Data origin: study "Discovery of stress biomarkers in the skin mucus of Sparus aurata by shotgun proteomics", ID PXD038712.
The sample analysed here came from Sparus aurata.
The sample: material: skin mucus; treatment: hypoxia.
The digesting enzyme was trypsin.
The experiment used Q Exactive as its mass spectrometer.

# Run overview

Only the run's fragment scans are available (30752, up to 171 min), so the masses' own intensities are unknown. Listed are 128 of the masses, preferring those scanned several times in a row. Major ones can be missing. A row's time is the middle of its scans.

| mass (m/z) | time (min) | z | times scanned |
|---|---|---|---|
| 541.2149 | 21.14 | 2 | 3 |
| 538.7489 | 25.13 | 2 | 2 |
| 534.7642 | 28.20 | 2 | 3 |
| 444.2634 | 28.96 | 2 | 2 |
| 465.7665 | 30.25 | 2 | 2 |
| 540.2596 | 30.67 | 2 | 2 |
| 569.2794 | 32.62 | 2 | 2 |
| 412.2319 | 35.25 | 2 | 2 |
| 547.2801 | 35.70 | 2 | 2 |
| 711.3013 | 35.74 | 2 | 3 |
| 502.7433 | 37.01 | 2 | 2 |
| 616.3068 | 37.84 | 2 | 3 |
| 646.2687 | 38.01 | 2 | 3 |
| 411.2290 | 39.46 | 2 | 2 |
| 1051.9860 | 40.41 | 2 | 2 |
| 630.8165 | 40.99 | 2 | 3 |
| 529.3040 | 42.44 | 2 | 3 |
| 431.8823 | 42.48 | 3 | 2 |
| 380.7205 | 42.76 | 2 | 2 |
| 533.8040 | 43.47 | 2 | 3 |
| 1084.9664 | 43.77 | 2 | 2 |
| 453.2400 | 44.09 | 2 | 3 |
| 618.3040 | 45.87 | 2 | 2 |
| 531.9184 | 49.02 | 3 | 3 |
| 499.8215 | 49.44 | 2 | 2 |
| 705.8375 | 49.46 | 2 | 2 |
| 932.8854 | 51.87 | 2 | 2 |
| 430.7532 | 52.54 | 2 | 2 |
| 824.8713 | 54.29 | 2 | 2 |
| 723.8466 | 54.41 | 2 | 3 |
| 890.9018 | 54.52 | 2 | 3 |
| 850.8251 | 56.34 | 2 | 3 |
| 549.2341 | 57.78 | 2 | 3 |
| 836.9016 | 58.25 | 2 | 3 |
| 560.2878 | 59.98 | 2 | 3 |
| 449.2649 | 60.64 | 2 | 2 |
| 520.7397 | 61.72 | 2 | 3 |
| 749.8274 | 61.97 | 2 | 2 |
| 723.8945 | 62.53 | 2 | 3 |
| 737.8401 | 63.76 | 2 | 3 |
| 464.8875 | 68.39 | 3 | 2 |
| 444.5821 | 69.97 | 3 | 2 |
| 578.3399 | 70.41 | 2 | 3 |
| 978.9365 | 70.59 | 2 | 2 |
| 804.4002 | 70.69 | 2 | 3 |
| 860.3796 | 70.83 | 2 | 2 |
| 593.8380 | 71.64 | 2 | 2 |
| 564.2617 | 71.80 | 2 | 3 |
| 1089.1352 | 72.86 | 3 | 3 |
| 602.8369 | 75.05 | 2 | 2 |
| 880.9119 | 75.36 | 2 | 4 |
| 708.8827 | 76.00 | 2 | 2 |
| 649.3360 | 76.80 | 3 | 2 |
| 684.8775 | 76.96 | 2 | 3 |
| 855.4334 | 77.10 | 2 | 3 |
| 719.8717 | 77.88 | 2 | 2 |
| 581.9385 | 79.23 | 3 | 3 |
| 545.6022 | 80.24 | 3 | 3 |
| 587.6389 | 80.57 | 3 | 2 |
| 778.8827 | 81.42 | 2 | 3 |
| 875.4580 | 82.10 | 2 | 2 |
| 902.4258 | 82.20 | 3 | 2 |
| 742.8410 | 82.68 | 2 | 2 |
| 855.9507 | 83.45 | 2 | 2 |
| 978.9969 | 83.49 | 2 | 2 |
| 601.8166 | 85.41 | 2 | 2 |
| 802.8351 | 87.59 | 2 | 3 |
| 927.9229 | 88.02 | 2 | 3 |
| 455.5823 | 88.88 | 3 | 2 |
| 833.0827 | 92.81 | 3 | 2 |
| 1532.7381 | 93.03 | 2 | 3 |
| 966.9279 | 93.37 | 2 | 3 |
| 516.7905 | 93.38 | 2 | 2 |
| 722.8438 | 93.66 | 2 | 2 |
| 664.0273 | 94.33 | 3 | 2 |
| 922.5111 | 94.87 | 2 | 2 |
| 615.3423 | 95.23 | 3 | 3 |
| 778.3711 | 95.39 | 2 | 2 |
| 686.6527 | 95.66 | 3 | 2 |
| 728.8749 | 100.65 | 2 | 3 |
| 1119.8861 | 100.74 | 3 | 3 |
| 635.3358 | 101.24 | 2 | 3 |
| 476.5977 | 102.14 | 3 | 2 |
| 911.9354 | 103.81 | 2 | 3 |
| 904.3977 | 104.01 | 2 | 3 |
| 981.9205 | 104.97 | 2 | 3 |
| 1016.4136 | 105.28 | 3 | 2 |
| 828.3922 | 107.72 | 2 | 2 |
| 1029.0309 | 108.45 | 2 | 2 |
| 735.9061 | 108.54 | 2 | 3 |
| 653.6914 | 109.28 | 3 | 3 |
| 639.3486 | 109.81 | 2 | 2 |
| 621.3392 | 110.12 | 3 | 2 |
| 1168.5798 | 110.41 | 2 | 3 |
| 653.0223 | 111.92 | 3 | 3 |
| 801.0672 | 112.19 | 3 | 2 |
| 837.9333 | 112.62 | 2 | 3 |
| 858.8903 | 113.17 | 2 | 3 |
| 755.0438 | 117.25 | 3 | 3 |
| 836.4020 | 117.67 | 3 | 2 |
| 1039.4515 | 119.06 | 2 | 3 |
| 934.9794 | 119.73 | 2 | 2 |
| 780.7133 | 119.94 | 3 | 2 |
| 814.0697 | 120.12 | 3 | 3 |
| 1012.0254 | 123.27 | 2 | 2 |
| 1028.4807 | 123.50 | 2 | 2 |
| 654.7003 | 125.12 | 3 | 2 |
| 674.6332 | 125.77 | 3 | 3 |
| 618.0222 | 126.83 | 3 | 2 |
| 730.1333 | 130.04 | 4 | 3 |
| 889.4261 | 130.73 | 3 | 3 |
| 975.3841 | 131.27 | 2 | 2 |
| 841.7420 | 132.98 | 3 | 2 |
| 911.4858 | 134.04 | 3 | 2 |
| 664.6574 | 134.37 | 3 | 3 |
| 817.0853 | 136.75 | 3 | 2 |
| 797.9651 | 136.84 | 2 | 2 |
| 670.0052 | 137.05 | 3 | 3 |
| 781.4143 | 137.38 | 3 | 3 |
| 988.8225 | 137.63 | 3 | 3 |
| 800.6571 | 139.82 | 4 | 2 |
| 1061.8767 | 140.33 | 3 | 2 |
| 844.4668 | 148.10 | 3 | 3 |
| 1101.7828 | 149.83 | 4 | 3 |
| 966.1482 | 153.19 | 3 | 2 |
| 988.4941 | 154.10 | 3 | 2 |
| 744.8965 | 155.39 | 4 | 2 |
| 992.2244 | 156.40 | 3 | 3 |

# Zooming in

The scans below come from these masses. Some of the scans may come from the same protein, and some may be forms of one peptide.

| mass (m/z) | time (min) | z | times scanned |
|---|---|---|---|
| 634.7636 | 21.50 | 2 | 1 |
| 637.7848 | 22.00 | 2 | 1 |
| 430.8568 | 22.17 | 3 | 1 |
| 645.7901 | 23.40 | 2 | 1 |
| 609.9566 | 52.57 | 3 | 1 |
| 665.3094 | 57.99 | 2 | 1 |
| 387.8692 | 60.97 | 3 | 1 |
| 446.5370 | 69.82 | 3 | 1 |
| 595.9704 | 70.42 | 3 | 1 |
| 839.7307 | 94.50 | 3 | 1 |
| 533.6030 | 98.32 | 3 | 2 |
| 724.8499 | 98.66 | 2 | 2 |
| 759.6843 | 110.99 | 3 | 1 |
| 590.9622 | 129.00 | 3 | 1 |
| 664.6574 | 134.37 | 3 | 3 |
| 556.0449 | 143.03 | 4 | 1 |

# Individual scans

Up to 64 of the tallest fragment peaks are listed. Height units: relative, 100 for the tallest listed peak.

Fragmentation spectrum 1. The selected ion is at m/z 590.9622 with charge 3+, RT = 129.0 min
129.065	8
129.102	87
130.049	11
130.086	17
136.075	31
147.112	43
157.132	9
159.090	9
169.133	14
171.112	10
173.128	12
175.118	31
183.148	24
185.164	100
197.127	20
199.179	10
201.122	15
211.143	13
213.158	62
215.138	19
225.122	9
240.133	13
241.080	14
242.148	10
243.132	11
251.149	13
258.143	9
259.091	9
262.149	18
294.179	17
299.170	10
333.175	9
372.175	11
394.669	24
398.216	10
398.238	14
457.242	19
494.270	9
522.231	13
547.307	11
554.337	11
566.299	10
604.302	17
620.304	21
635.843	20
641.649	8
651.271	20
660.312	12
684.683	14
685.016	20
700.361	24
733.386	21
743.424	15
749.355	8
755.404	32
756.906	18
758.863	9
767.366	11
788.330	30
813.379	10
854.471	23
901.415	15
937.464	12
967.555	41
Ion assignments:
y1 +R	175.118
y2 +S	262.149
y4 +ME	522.231
y5 +E	651.271
y6 +H	788.330
y6(2+)	394.669
y7 +L	901.415
y13-NH3(2+)	813.379
b2-NH3	240.133
Hits:
1. KQELEEILHEMESR: probable

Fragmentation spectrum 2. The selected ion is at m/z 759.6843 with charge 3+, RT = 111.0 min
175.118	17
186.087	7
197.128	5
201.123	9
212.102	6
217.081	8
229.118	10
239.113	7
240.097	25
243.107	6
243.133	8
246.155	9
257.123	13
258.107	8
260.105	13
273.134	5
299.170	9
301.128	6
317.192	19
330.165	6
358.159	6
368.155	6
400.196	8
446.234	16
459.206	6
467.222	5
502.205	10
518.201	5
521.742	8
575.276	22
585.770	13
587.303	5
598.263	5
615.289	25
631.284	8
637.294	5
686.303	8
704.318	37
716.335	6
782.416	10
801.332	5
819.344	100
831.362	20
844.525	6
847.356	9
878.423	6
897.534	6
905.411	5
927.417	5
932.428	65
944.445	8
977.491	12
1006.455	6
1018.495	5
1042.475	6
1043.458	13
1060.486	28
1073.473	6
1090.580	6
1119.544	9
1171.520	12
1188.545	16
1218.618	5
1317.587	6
Ion assignments:
y1 +R	175.118
y2 +A	246.155
y3 +A	317.192
y4 +E	446.234
y5 +E	575.276
y6 +E	704.318
y7 +D	819.344
y8 +L	932.428
y9 +Q	1060.486
y10 +Q	1188.545
y11 +E	1317.587
b4	518.201
b5 +I	631.284
b7 +TD	847.356
y6-H2O	686.303
y7-H2O	801.332
y9-H2O	1042.475
y9-NH3	1043.458
y9-H2O(2+)	521.742
y10-NH3	1171.520
y10-H2O(2+)	585.770
b2-CH4SO	212.102
internal-DL-CO	201.123
internal-TD	217.081
internal-DL	229.118
internal-EQ-H2O	240.097
internal-QN	243.107
internal-LE	243.133
internal-QQ	257.123
internal-EQ	258.107
internal-ITD	330.165
internal-DLE	358.159
internal-TDLE	459.206
Hits:
1. M[Oxidation]QQNITDLEQQLDEEEAAR: secure
Probably co-isolated: LGQMIVDYENPLK [z=2] - b3 299.170, y7 878.423, y8 977.491, y9 1090.580

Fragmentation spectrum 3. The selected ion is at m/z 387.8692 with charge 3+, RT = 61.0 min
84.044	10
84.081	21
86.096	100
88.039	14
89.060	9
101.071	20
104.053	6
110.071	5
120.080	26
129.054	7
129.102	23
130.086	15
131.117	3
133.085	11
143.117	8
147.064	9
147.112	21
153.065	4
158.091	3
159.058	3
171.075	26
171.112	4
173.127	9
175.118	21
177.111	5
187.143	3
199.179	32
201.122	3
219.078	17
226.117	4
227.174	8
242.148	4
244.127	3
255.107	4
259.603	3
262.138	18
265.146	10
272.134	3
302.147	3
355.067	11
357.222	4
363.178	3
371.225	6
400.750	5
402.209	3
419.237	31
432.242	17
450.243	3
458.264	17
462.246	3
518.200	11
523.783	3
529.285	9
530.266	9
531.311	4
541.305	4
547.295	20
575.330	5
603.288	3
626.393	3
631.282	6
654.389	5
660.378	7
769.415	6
Ion assignments:
y1 +K	147.112
y2 +D	262.138
y4 +GL	432.242
y5 +V	531.311
y7(2+) +RI	400.750
y8(2+) +D	458.264
y9(2+) +M	523.783
b4	518.200
b4(2+)	259.603
b5 +I	631.282
y1-H2O	129.102
y1-NH3	130.086
y2-H2O	244.127
a1	88.039
a2	219.078
a5	603.288
K-NH3 immonium	84.081
L/I immonium	86.096
M immonium	104.053
Hits:
1. DMDRIVGLDK: secure

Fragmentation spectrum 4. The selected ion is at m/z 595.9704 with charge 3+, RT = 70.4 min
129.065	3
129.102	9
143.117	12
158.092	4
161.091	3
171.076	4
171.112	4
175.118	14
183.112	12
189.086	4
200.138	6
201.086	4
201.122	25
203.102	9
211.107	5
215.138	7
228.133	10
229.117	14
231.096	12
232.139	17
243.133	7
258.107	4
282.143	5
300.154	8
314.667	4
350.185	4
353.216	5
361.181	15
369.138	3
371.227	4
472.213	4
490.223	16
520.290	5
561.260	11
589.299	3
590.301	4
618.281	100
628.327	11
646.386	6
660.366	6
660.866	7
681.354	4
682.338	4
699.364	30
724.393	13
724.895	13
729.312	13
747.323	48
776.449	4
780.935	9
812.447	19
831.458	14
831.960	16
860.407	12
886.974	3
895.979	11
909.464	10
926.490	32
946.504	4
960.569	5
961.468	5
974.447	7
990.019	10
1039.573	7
Ion assignments:
y1 +R	175.118
y2 +G	232.139
y3 +E	361.181
y4 +E	490.223
y5 +A	561.260
y6 +G	618.281
y7 +E	747.323
y8 +L	860.407
y9 +N	974.447
b3 +KLE	371.227
b5 +QE	628.327
b5(2+)	314.667
b6 +A	699.364
b6(2+)	350.185
b7 +L	812.447
b8 +N	926.490
b9 +L	1039.573
b9(2+)	520.290
y1-NH3	158.092
y4-H2O	472.213
y7-H2O	729.312
b3-H2O	353.216
b6-H2O	681.354
b6-NH3	682.338
b8-NH3	909.464
internal-GA	129.065
internal-LN-CO	200.138
internal-EA	201.086
internal-LE-CO	215.138
internal-LN	228.133
internal-LE	243.133
internal-EQ	258.107
internal-LEG-H2O	282.143
internal-LEG	300.154
Hits:
1. KLEQEALNLEGAEEGR: secure

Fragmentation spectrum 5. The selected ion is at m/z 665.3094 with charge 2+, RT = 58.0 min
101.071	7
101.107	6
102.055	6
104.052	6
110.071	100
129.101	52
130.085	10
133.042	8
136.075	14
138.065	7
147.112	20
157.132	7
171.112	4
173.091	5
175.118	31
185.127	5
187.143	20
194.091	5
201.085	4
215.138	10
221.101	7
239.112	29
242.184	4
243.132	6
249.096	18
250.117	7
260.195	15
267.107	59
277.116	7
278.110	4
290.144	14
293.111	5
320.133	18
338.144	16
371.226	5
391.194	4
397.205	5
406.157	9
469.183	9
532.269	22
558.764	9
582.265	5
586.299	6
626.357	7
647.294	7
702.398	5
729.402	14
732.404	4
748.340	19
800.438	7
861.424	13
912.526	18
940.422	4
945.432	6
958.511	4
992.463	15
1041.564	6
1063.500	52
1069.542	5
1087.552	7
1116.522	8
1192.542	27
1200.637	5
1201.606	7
Ion assignments:
y1 +R	175.118
y2 +D	290.144
y4 +LE	532.269
y5 +D	647.294
y6 +T	748.340
y7 +I	861.424
y8 +M	992.463
y9 +A	1063.500
y10 +E	1192.542
b2 +HE	267.107
b3 +A	338.144
b4 +M	469.183
b5 +I	582.265
b2-H2O	249.096
b3-H2O	320.133
a2	239.112
internal-EA-CO	173.091
internal-IT-CO	187.143
internal-EA	201.085
internal-IT	215.138
internal-LE	243.132
E immonium	102.055
M immonium	104.052
H immonium	110.071
Hits:
1. HEAMITDLEDR: secure
Probably co-isolated: KLEAANAELELK [z=2] - y1 147.112, b2 242.184, y2 260.195, b3 371.226, y6 702.398, y9 958.511, b10 1069.542, y10 1087.552, y11 1200.637

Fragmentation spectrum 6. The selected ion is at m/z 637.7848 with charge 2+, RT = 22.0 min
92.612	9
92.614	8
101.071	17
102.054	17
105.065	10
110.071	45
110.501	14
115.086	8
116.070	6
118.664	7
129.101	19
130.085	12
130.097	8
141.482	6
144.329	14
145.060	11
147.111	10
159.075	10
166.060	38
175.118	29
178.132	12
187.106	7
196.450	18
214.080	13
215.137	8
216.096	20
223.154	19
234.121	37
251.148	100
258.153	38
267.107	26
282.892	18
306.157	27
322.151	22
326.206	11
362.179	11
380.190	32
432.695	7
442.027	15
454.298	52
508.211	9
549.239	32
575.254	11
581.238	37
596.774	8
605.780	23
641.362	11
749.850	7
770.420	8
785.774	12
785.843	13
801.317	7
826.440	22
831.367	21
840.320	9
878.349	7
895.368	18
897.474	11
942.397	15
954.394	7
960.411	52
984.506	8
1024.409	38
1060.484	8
Ion assignments:
y1 +R	175.118
y2 +M[Oxidation]	322.151
y4 +AD	508.211
y7 +QQM	895.368
y8 +E	1024.409
y9(2+) +H	581.238
b2 +LH	251.148
b3 +E	380.190
y2-CH4SO	258.153
y5-CH4SO	575.254
y7-CH4SO	831.367
y7-NH3	878.349
y8-CH4SO	960.411
y9-CH4SO(2+)	549.239
b3-H2O	362.179
a2	223.154
parent-CH4SO(2+)	605.780
Q immonium	101.071
E immonium	102.054
H immonium	110.071
Hits:
1. LHEQQMADM[Oxidation]R: probable
2. LHEQQM[Oxidation]ADMR: outside chance

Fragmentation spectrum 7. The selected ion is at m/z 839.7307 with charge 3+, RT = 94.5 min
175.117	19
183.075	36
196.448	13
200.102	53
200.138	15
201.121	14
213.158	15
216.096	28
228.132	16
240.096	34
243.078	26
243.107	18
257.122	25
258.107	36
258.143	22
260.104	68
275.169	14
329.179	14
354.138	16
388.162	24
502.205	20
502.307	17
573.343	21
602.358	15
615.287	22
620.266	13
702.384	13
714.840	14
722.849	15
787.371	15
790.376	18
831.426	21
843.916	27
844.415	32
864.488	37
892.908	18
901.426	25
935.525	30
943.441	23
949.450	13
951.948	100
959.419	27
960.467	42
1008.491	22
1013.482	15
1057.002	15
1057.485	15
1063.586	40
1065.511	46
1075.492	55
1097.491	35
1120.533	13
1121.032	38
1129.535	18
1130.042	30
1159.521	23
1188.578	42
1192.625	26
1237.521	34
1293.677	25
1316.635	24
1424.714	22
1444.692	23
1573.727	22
Ion assignments:
y2 +QK	275.169
y4 +AR	502.307
y5 +A	573.343
y6 +E	702.384
y7 +E	831.426
y8 +E	960.467
y9 +D	1075.492
y10 +L	1188.578
y11 +Q	1316.635
y12 +Q	1444.692
y12(2+)	722.849
y13 +E	1573.727
y13(2+)	787.371
y14(2+) +L	843.916
y15(2+) +D	901.426
y16(2+) +T	951.948
y17(2+) +I	1008.491
y18(2+) +N	1065.511
y19(2+) +Q	1129.535
b2 +MQ	260.104
b3 +Q	388.162
b4 +N	502.205
b5 +I	615.287
y2-NH3	258.143
y8-NH3	943.441
y9-H2O	1057.485
y15-NH3(2+)	892.908
y18-NH3(2+)	1057.002
y19-H2O(2+)	1120.533
y19-NH3(2+)	1121.032
b2-NH3	243.078
internal-NI-CO	200.138
internal-NI	228.132
internal-EQ-H2O	240.096
internal-QN	243.107
internal-QQ	257.122
internal-EQ	258.107
internal-NIT	329.179
y14(2+) M+1	844.415
y19(2+) M+1	1130.042
Hits:
1. MQQNITDLEQQLDEEEAARQK: secure

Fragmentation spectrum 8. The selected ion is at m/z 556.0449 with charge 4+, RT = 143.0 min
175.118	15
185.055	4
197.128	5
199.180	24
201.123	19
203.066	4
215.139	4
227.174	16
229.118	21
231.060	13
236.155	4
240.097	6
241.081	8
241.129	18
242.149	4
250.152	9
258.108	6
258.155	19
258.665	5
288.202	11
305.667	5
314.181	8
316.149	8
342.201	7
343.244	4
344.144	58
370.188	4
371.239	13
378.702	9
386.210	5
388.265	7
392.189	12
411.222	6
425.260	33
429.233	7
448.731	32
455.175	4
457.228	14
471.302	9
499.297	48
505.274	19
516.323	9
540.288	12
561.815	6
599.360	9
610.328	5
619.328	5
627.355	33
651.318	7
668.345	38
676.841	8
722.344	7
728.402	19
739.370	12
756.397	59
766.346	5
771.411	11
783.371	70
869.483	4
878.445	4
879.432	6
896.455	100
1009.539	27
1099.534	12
Ion assignments:
y1 +R	175.118
y2 +L	288.202
y3 +H	425.260
y4 +D	540.288
y5 +Q	668.345
y6 +D	783.371
y6(2+)	392.189
y7 +L	896.455
y7(2+)	448.731
y8 +I	1009.539
y8(2+)	505.274
y9(2+) +L	561.815
y10(2+) +D	619.328
y11(2+) +D	676.841
b2 +TR	258.155
b3 +L	371.239
b4 +Q	499.297
b4(2+)	250.152
b5 +Q	627.355
b5(2+)	314.181
b6 +E	756.397
b6(2+)	378.702
b7 +L	869.483
b9 +DD	1099.534
y5-NH3	651.318
y6-NH3	766.346
y7-H2O	878.445
y7-NH3	879.432
b2-NH3	241.129
b5-NH3	610.328
b5-NH3(2+)	305.667
b6-NH3	739.370
b6-NH3(2+)	370.188
a3	343.244
a4	471.302
a5	599.360
a6	728.402
internal-LI-CO	199.180
internal-LD-CO	201.123
internal-DD-CO	203.066
internal-LI	227.174
internal-LD	229.118
internal-DD	231.060
internal-QE-H2O	240.097
internal-LQ	242.149
internal-QE	258.108
internal-DLI	342.201
internal-LDD	344.144
internal-LDDL	457.228
Hits:
1. TRLQQELDDLILDQDHLR: secure

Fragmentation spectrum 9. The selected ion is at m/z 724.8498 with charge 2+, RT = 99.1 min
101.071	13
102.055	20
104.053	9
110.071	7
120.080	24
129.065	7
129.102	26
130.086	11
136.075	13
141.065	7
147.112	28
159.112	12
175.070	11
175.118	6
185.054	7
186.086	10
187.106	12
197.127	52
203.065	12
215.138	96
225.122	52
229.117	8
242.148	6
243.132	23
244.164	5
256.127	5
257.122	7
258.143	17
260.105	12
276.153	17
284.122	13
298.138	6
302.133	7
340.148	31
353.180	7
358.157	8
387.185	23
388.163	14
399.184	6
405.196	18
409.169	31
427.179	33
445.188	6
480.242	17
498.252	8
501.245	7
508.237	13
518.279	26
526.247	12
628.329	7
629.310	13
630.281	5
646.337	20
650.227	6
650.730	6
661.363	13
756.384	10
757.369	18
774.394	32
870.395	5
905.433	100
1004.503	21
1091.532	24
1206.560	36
Ion assignments:
y1 +K	147.112
y2 +E	276.153
y3 +E	405.196
y4 +L	518.279
y5 +Q	646.337
y6 +Q	774.394
y7 +M	905.433
y8 +V	1004.503
y9 +S	1091.532
y10 +D	1206.560
b2 +EL	243.132
b3 +D	358.157
b4 +S	445.188
y1-H2O	129.102
y1-NH3	130.086
y2-H2O	258.143
y3-H2O	387.185
y5-H2O	628.329
y5-NH3	629.310
y6-H2O	756.384
y6-NH3	757.369
b2-H2O	225.122
b3-H2O	340.148
b4-H2O	427.179
b5-H2O	526.247
a1	102.055
a2	215.138
internal-SV-CO	159.112
internal-DS-CO	175.070
internal-DS-H2O	185.054
internal-SV	187.106
internal-DS	203.065
internal-LD	229.117
internal-QL	242.148
internal-QQ	257.122
internal-MQ	260.105
internal-DSV-H2O	284.122
internal-DSV	302.133
internal-MQQ	388.163
internal-MQQL	501.245
Q immonium	101.071
M immonium	104.053
Hits:
1. ELDSVMQQLEEK: secure

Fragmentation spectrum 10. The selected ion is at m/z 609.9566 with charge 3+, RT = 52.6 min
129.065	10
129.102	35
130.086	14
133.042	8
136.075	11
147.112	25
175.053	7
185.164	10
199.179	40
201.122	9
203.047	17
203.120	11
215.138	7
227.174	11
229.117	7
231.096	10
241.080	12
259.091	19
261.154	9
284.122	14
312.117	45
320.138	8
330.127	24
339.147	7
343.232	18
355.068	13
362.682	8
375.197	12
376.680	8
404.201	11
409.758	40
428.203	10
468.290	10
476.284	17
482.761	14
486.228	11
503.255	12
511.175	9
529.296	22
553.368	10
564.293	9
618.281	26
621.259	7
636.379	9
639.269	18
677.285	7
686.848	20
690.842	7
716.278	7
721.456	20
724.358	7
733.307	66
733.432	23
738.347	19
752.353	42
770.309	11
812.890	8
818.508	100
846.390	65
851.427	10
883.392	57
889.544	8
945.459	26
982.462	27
Ion assignments:
y1 +K	147.112
y2 +N	261.154
y3 +N	375.197
y4 +Q	503.255
y5 +D	618.281
y6 +D	733.307
y7 +L	846.390
y8 +V	945.459
b5	639.269
b5(2+)	320.138
b6 +I	752.353
b6(2+)	376.680
b7 +M	883.392
b8 +V	982.462
y1-H2O	129.102
y1-NH3	130.086
y4-NH3	486.228
y6-NH3	716.278
b5-H2O	621.259
a6	724.358
internal-HEED	511.175
Hits:
1. KHEEDIMVLDDQNNK: secure

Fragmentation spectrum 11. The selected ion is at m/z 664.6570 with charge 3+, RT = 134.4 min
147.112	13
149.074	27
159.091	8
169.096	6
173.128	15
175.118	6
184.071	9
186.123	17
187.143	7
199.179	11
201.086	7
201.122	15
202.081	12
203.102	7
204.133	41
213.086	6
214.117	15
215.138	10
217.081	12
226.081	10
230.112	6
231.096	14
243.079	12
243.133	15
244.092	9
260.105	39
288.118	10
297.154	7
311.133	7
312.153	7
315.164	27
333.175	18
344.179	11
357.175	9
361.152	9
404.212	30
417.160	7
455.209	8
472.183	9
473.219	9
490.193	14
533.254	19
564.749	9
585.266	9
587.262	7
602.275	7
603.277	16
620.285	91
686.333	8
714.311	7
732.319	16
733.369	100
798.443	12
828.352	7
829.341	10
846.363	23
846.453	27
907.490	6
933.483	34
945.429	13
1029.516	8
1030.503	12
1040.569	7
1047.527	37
Ion assignments:
y1 +K	147.112
y2 +G	204.133
y3 +E	333.175
y4 +A	404.212
y5 +E	533.254
y6 +S	620.285
y7 +L	733.369
y8 +L	846.453
y9 +S	933.483
y10 +N	1047.527
b2 +MQ	260.105
b3 +T	361.152
b4 +E	490.193
b5 +L	603.277
b6 +E	732.319
b7 +N	846.363
b8 +V	945.429
y2-H2O	186.123
y3-H2O	315.164
y6-H2O	602.275
y10-H2O	1029.516
y10-NH3	1030.503
y13-H2O(2+)	686.333
b2-NH3	243.079
b4-H2O	472.183
b5-H2O	585.266
b6-H2O	714.311
b7-H2O	828.352
b7-NH3	829.341
internal-SL-CO	173.128
internal-NS-H2O	184.071
internal-EA	201.086
internal-SL	201.122
internal-NS	202.081
internal-TE-CO	203.102
internal-TE-H2O	213.086
internal-NV	214.117
internal-EL-CO	215.138
internal-SE	217.081
internal-EN-H2O	226.081
internal-QT	230.112
internal-TE	231.096
internal-EL	243.133
internal-EN	244.092
internal-SEA	288.118
internal-TEL	344.179
internal-LEN	357.175
internal-SEAE	417.160
internal-TELE	473.219
Hits:
1. MQTELENVNSLLSEAEGK: secure

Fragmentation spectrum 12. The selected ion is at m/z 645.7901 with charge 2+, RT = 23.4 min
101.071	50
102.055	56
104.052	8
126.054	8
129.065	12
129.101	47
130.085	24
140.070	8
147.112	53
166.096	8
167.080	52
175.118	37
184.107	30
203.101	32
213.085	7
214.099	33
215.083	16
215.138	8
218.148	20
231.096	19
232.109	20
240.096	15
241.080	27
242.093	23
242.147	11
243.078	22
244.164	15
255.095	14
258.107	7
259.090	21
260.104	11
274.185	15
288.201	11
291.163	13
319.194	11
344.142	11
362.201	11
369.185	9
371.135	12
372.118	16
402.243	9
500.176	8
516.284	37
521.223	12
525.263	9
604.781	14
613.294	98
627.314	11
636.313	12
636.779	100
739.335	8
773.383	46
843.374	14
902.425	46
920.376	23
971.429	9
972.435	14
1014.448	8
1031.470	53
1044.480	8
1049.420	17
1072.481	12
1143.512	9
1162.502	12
Ion assignments:
y1 +R	175.118
y2 +L	288.201
y3 +N	402.243
y4 +N	516.284
y6 +EQ	773.383
y7 +E	902.425
y8 +E	1031.470
y9 +M	1162.502
b2 +QM	260.104
y5-NH3	627.314
y8-NH3	1014.448
b2-H2O	242.093
b2-NH3	243.078
b3-H2O	371.135
b3-NH3	372.118
b4-H2O	500.176
a1	101.071
a2	232.109
parent-H2O(2+)	636.779
E immonium	102.055
M immonium	104.052
Hits:
1. QMEEEQNNLR: secure

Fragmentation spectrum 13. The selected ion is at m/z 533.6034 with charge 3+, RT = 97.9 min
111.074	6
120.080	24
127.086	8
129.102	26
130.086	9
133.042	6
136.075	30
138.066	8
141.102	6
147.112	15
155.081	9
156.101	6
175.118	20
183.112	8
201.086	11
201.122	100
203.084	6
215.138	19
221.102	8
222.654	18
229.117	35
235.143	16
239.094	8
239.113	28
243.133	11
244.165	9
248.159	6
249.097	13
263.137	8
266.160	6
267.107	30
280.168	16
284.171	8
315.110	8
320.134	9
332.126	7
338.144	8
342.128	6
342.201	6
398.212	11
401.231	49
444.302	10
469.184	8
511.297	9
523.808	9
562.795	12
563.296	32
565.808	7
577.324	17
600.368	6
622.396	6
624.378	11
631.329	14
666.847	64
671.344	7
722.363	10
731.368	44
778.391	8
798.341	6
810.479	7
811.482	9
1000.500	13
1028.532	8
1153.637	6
Against scan 5, this peptide measures about 269.18 Da heavier. The peaks in common include scan 5's b2, b3, b4 and y1.
Ion assignments:
y1 +R	175.118
y3 +RL	444.302
y3(2+)	222.654
y4(2+) +D	280.168
y6(2+) +LE	401.231
y9(2+) +ITD	565.808
y10(2+) +M	631.329
y11(2+) +A	666.847
y12(2+) +E	731.368
b2 +HE	267.107
b3 +A	338.144
b4 +M	469.184
b7 +ITD	798.341
y5-NH3	671.344
y8-NH3	1000.500
y12-H2O(2+)	722.363
b2-H2O	249.097
b3-H2O	320.134
a2	239.113
internal-EAM	332.126
Hits:
1. HEAMITDLEDRLR: secure
Probably co-isolated: DLLEPGC[Carbamidomethyl]SVLLNHK [z=3] - y1 147.112, b2 229.117, y2 284.171, b3 342.201, y3 398.212, y4 511.297, y5 624.378, y7 810.479

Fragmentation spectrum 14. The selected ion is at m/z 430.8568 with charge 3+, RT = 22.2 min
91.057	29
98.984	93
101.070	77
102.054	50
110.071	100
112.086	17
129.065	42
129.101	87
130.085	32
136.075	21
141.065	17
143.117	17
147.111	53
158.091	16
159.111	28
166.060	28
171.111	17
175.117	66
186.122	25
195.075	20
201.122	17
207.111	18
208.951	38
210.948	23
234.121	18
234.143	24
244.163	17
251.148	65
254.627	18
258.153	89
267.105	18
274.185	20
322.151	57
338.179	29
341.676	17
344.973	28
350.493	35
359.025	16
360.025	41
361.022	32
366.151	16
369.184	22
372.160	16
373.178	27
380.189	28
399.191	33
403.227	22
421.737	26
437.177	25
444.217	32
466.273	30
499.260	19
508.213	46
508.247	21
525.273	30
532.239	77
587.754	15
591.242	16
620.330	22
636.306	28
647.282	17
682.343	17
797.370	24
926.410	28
Relative to scan 6, the neutral mass is about 15.99 Da heavier. Shared peaks include scan 6's b2, b3, y1, y2 and y4.
Ion assignments:
y1 +R	175.117
y2 +M[Oxidation]	322.151
y3 +D	437.177
y4 +A	508.213
b2 +LH	251.148
b3 +E	380.189
b4 +Q	508.247
b4(2+)	254.627
b5 +Q	636.306
y1-NH3	158.091
y2-CH4SO	258.153
y3-CH4SO	373.178
y4-CH4SO	444.217
Q immonium	101.070
E immonium	102.054
H immonium	110.071
R-NH3 immonium	112.086
Hits:
1. LHEQQM[Oxidation]ADM[Oxidation]R: secure

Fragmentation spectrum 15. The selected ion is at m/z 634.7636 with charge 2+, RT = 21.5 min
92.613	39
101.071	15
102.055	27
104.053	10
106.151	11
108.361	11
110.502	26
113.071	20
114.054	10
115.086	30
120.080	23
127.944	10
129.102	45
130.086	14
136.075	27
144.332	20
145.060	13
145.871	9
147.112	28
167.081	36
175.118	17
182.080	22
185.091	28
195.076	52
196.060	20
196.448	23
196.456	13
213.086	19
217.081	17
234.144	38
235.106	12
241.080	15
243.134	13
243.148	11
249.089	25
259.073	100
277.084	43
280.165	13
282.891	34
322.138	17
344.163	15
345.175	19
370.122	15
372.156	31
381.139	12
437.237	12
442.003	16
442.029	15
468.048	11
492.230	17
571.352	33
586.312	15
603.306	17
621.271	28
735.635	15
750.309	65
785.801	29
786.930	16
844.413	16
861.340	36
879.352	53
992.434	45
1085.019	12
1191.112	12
Ion assignments:
y1 +K	147.112
y2 +S	234.144
y4 +EE	492.230
y5 +E	621.271
y6 +E	750.309
y7 +E	879.352
y8 +L	992.434
b2 +EM[Oxidation]	277.084
y1-H2O	129.102
y1-NH3	130.086
y3-H2O	345.175
y7-H2O	861.340
b2-CH4SO	213.086
b2-H2O	259.073
b3-H2O	372.156
a1	102.055
a2	249.089
M immonium	104.053
Hits:
1. EM[Oxidation]LEEEEESK: secure

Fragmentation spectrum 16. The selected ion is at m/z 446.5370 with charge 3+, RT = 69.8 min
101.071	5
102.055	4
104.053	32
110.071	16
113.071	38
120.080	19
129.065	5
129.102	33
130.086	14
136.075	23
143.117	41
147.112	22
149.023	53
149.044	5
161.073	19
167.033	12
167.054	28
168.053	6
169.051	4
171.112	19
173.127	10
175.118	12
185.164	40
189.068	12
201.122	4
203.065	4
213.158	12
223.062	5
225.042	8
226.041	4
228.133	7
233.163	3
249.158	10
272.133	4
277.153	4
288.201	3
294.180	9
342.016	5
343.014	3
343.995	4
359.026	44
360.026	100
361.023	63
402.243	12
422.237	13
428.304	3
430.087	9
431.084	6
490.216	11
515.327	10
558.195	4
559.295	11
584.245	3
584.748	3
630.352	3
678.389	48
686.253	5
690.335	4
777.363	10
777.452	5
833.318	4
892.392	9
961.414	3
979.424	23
Ion assignments:
y1 +K	147.112
y2 +F	294.180
y4 +GA	422.237
y5 +H	559.295
y6 +M	690.335
y7 +S	777.363
y8 +D	892.392
y9 +S	979.424
y9(2+)	490.216
y11(2+) +GM	584.245
b2 +VA	171.112
b3 +G	228.133
y1-H2O	129.102
y1-NH3	130.086
y2-NH3	277.153
y9-H2O	961.414
a2	143.117
M immonium	104.053
H immonium	110.071
F immonium	120.080
y11(2+) M+1	584.748
Hits:
1. VAGMSDSMHGAFK: secure

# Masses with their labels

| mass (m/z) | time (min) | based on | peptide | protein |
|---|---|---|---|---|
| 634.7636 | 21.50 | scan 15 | EM[Oxidation]LEEEEESK | MYH9 |
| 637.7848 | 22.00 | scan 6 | LHEQQMADM[Oxidation]R (site uncertain) | MYH9 |
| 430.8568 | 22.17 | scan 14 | LHEQQM[Oxidation]ADM[Oxidation]R | MYH9 |
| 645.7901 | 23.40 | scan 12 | QMEEEQNNLR | MYH9 |
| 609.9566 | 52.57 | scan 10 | KHEEDIMVLDDQNNK | MYH9 |
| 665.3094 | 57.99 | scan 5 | HEAMITDLEDR | MYH9 |
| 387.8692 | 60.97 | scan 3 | DMDRIVGLDK | MYH9 |
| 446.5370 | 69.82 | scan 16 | VAGMSDSMHGAFK | MYH9 |
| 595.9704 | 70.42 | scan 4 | KLEQEALNLEGAEEGR | MYH9 |
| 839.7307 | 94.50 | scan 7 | MQQNITDLEQQLDEEEAARQK | MYH9 |
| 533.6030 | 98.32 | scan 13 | HEAMITDLEDRLR | MYH9 |
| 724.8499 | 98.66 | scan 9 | ELDSVMQQLEEK | MYH9 |
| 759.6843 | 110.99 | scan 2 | M[Oxidation]QQNITDLEQQLDEEEAAR | MYH9 |
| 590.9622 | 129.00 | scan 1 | KQELEEILHEMESR | MYH9 |
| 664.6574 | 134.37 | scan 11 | MQTELENVNSLLSEAEGK | MYH9 |
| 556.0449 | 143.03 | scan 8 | TRLQQELDDLILDQDHLR | MYH9 |

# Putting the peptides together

- Scans 1, 2, 3, 4, 5, 6, 7, 8, 9, 10, 11, 12, 13, 14, 15 and 16: 15 peptides of Myosin-9 (MYH9, A0A671YFK1). These scans cover residues 619-641, 914-927, 945-965, 979-993, 1029-1041, 1186-1195, 1282-1299, 1337-1356, 1376-1391, 1397-1408 and 1420-1437 of its 1960 residues.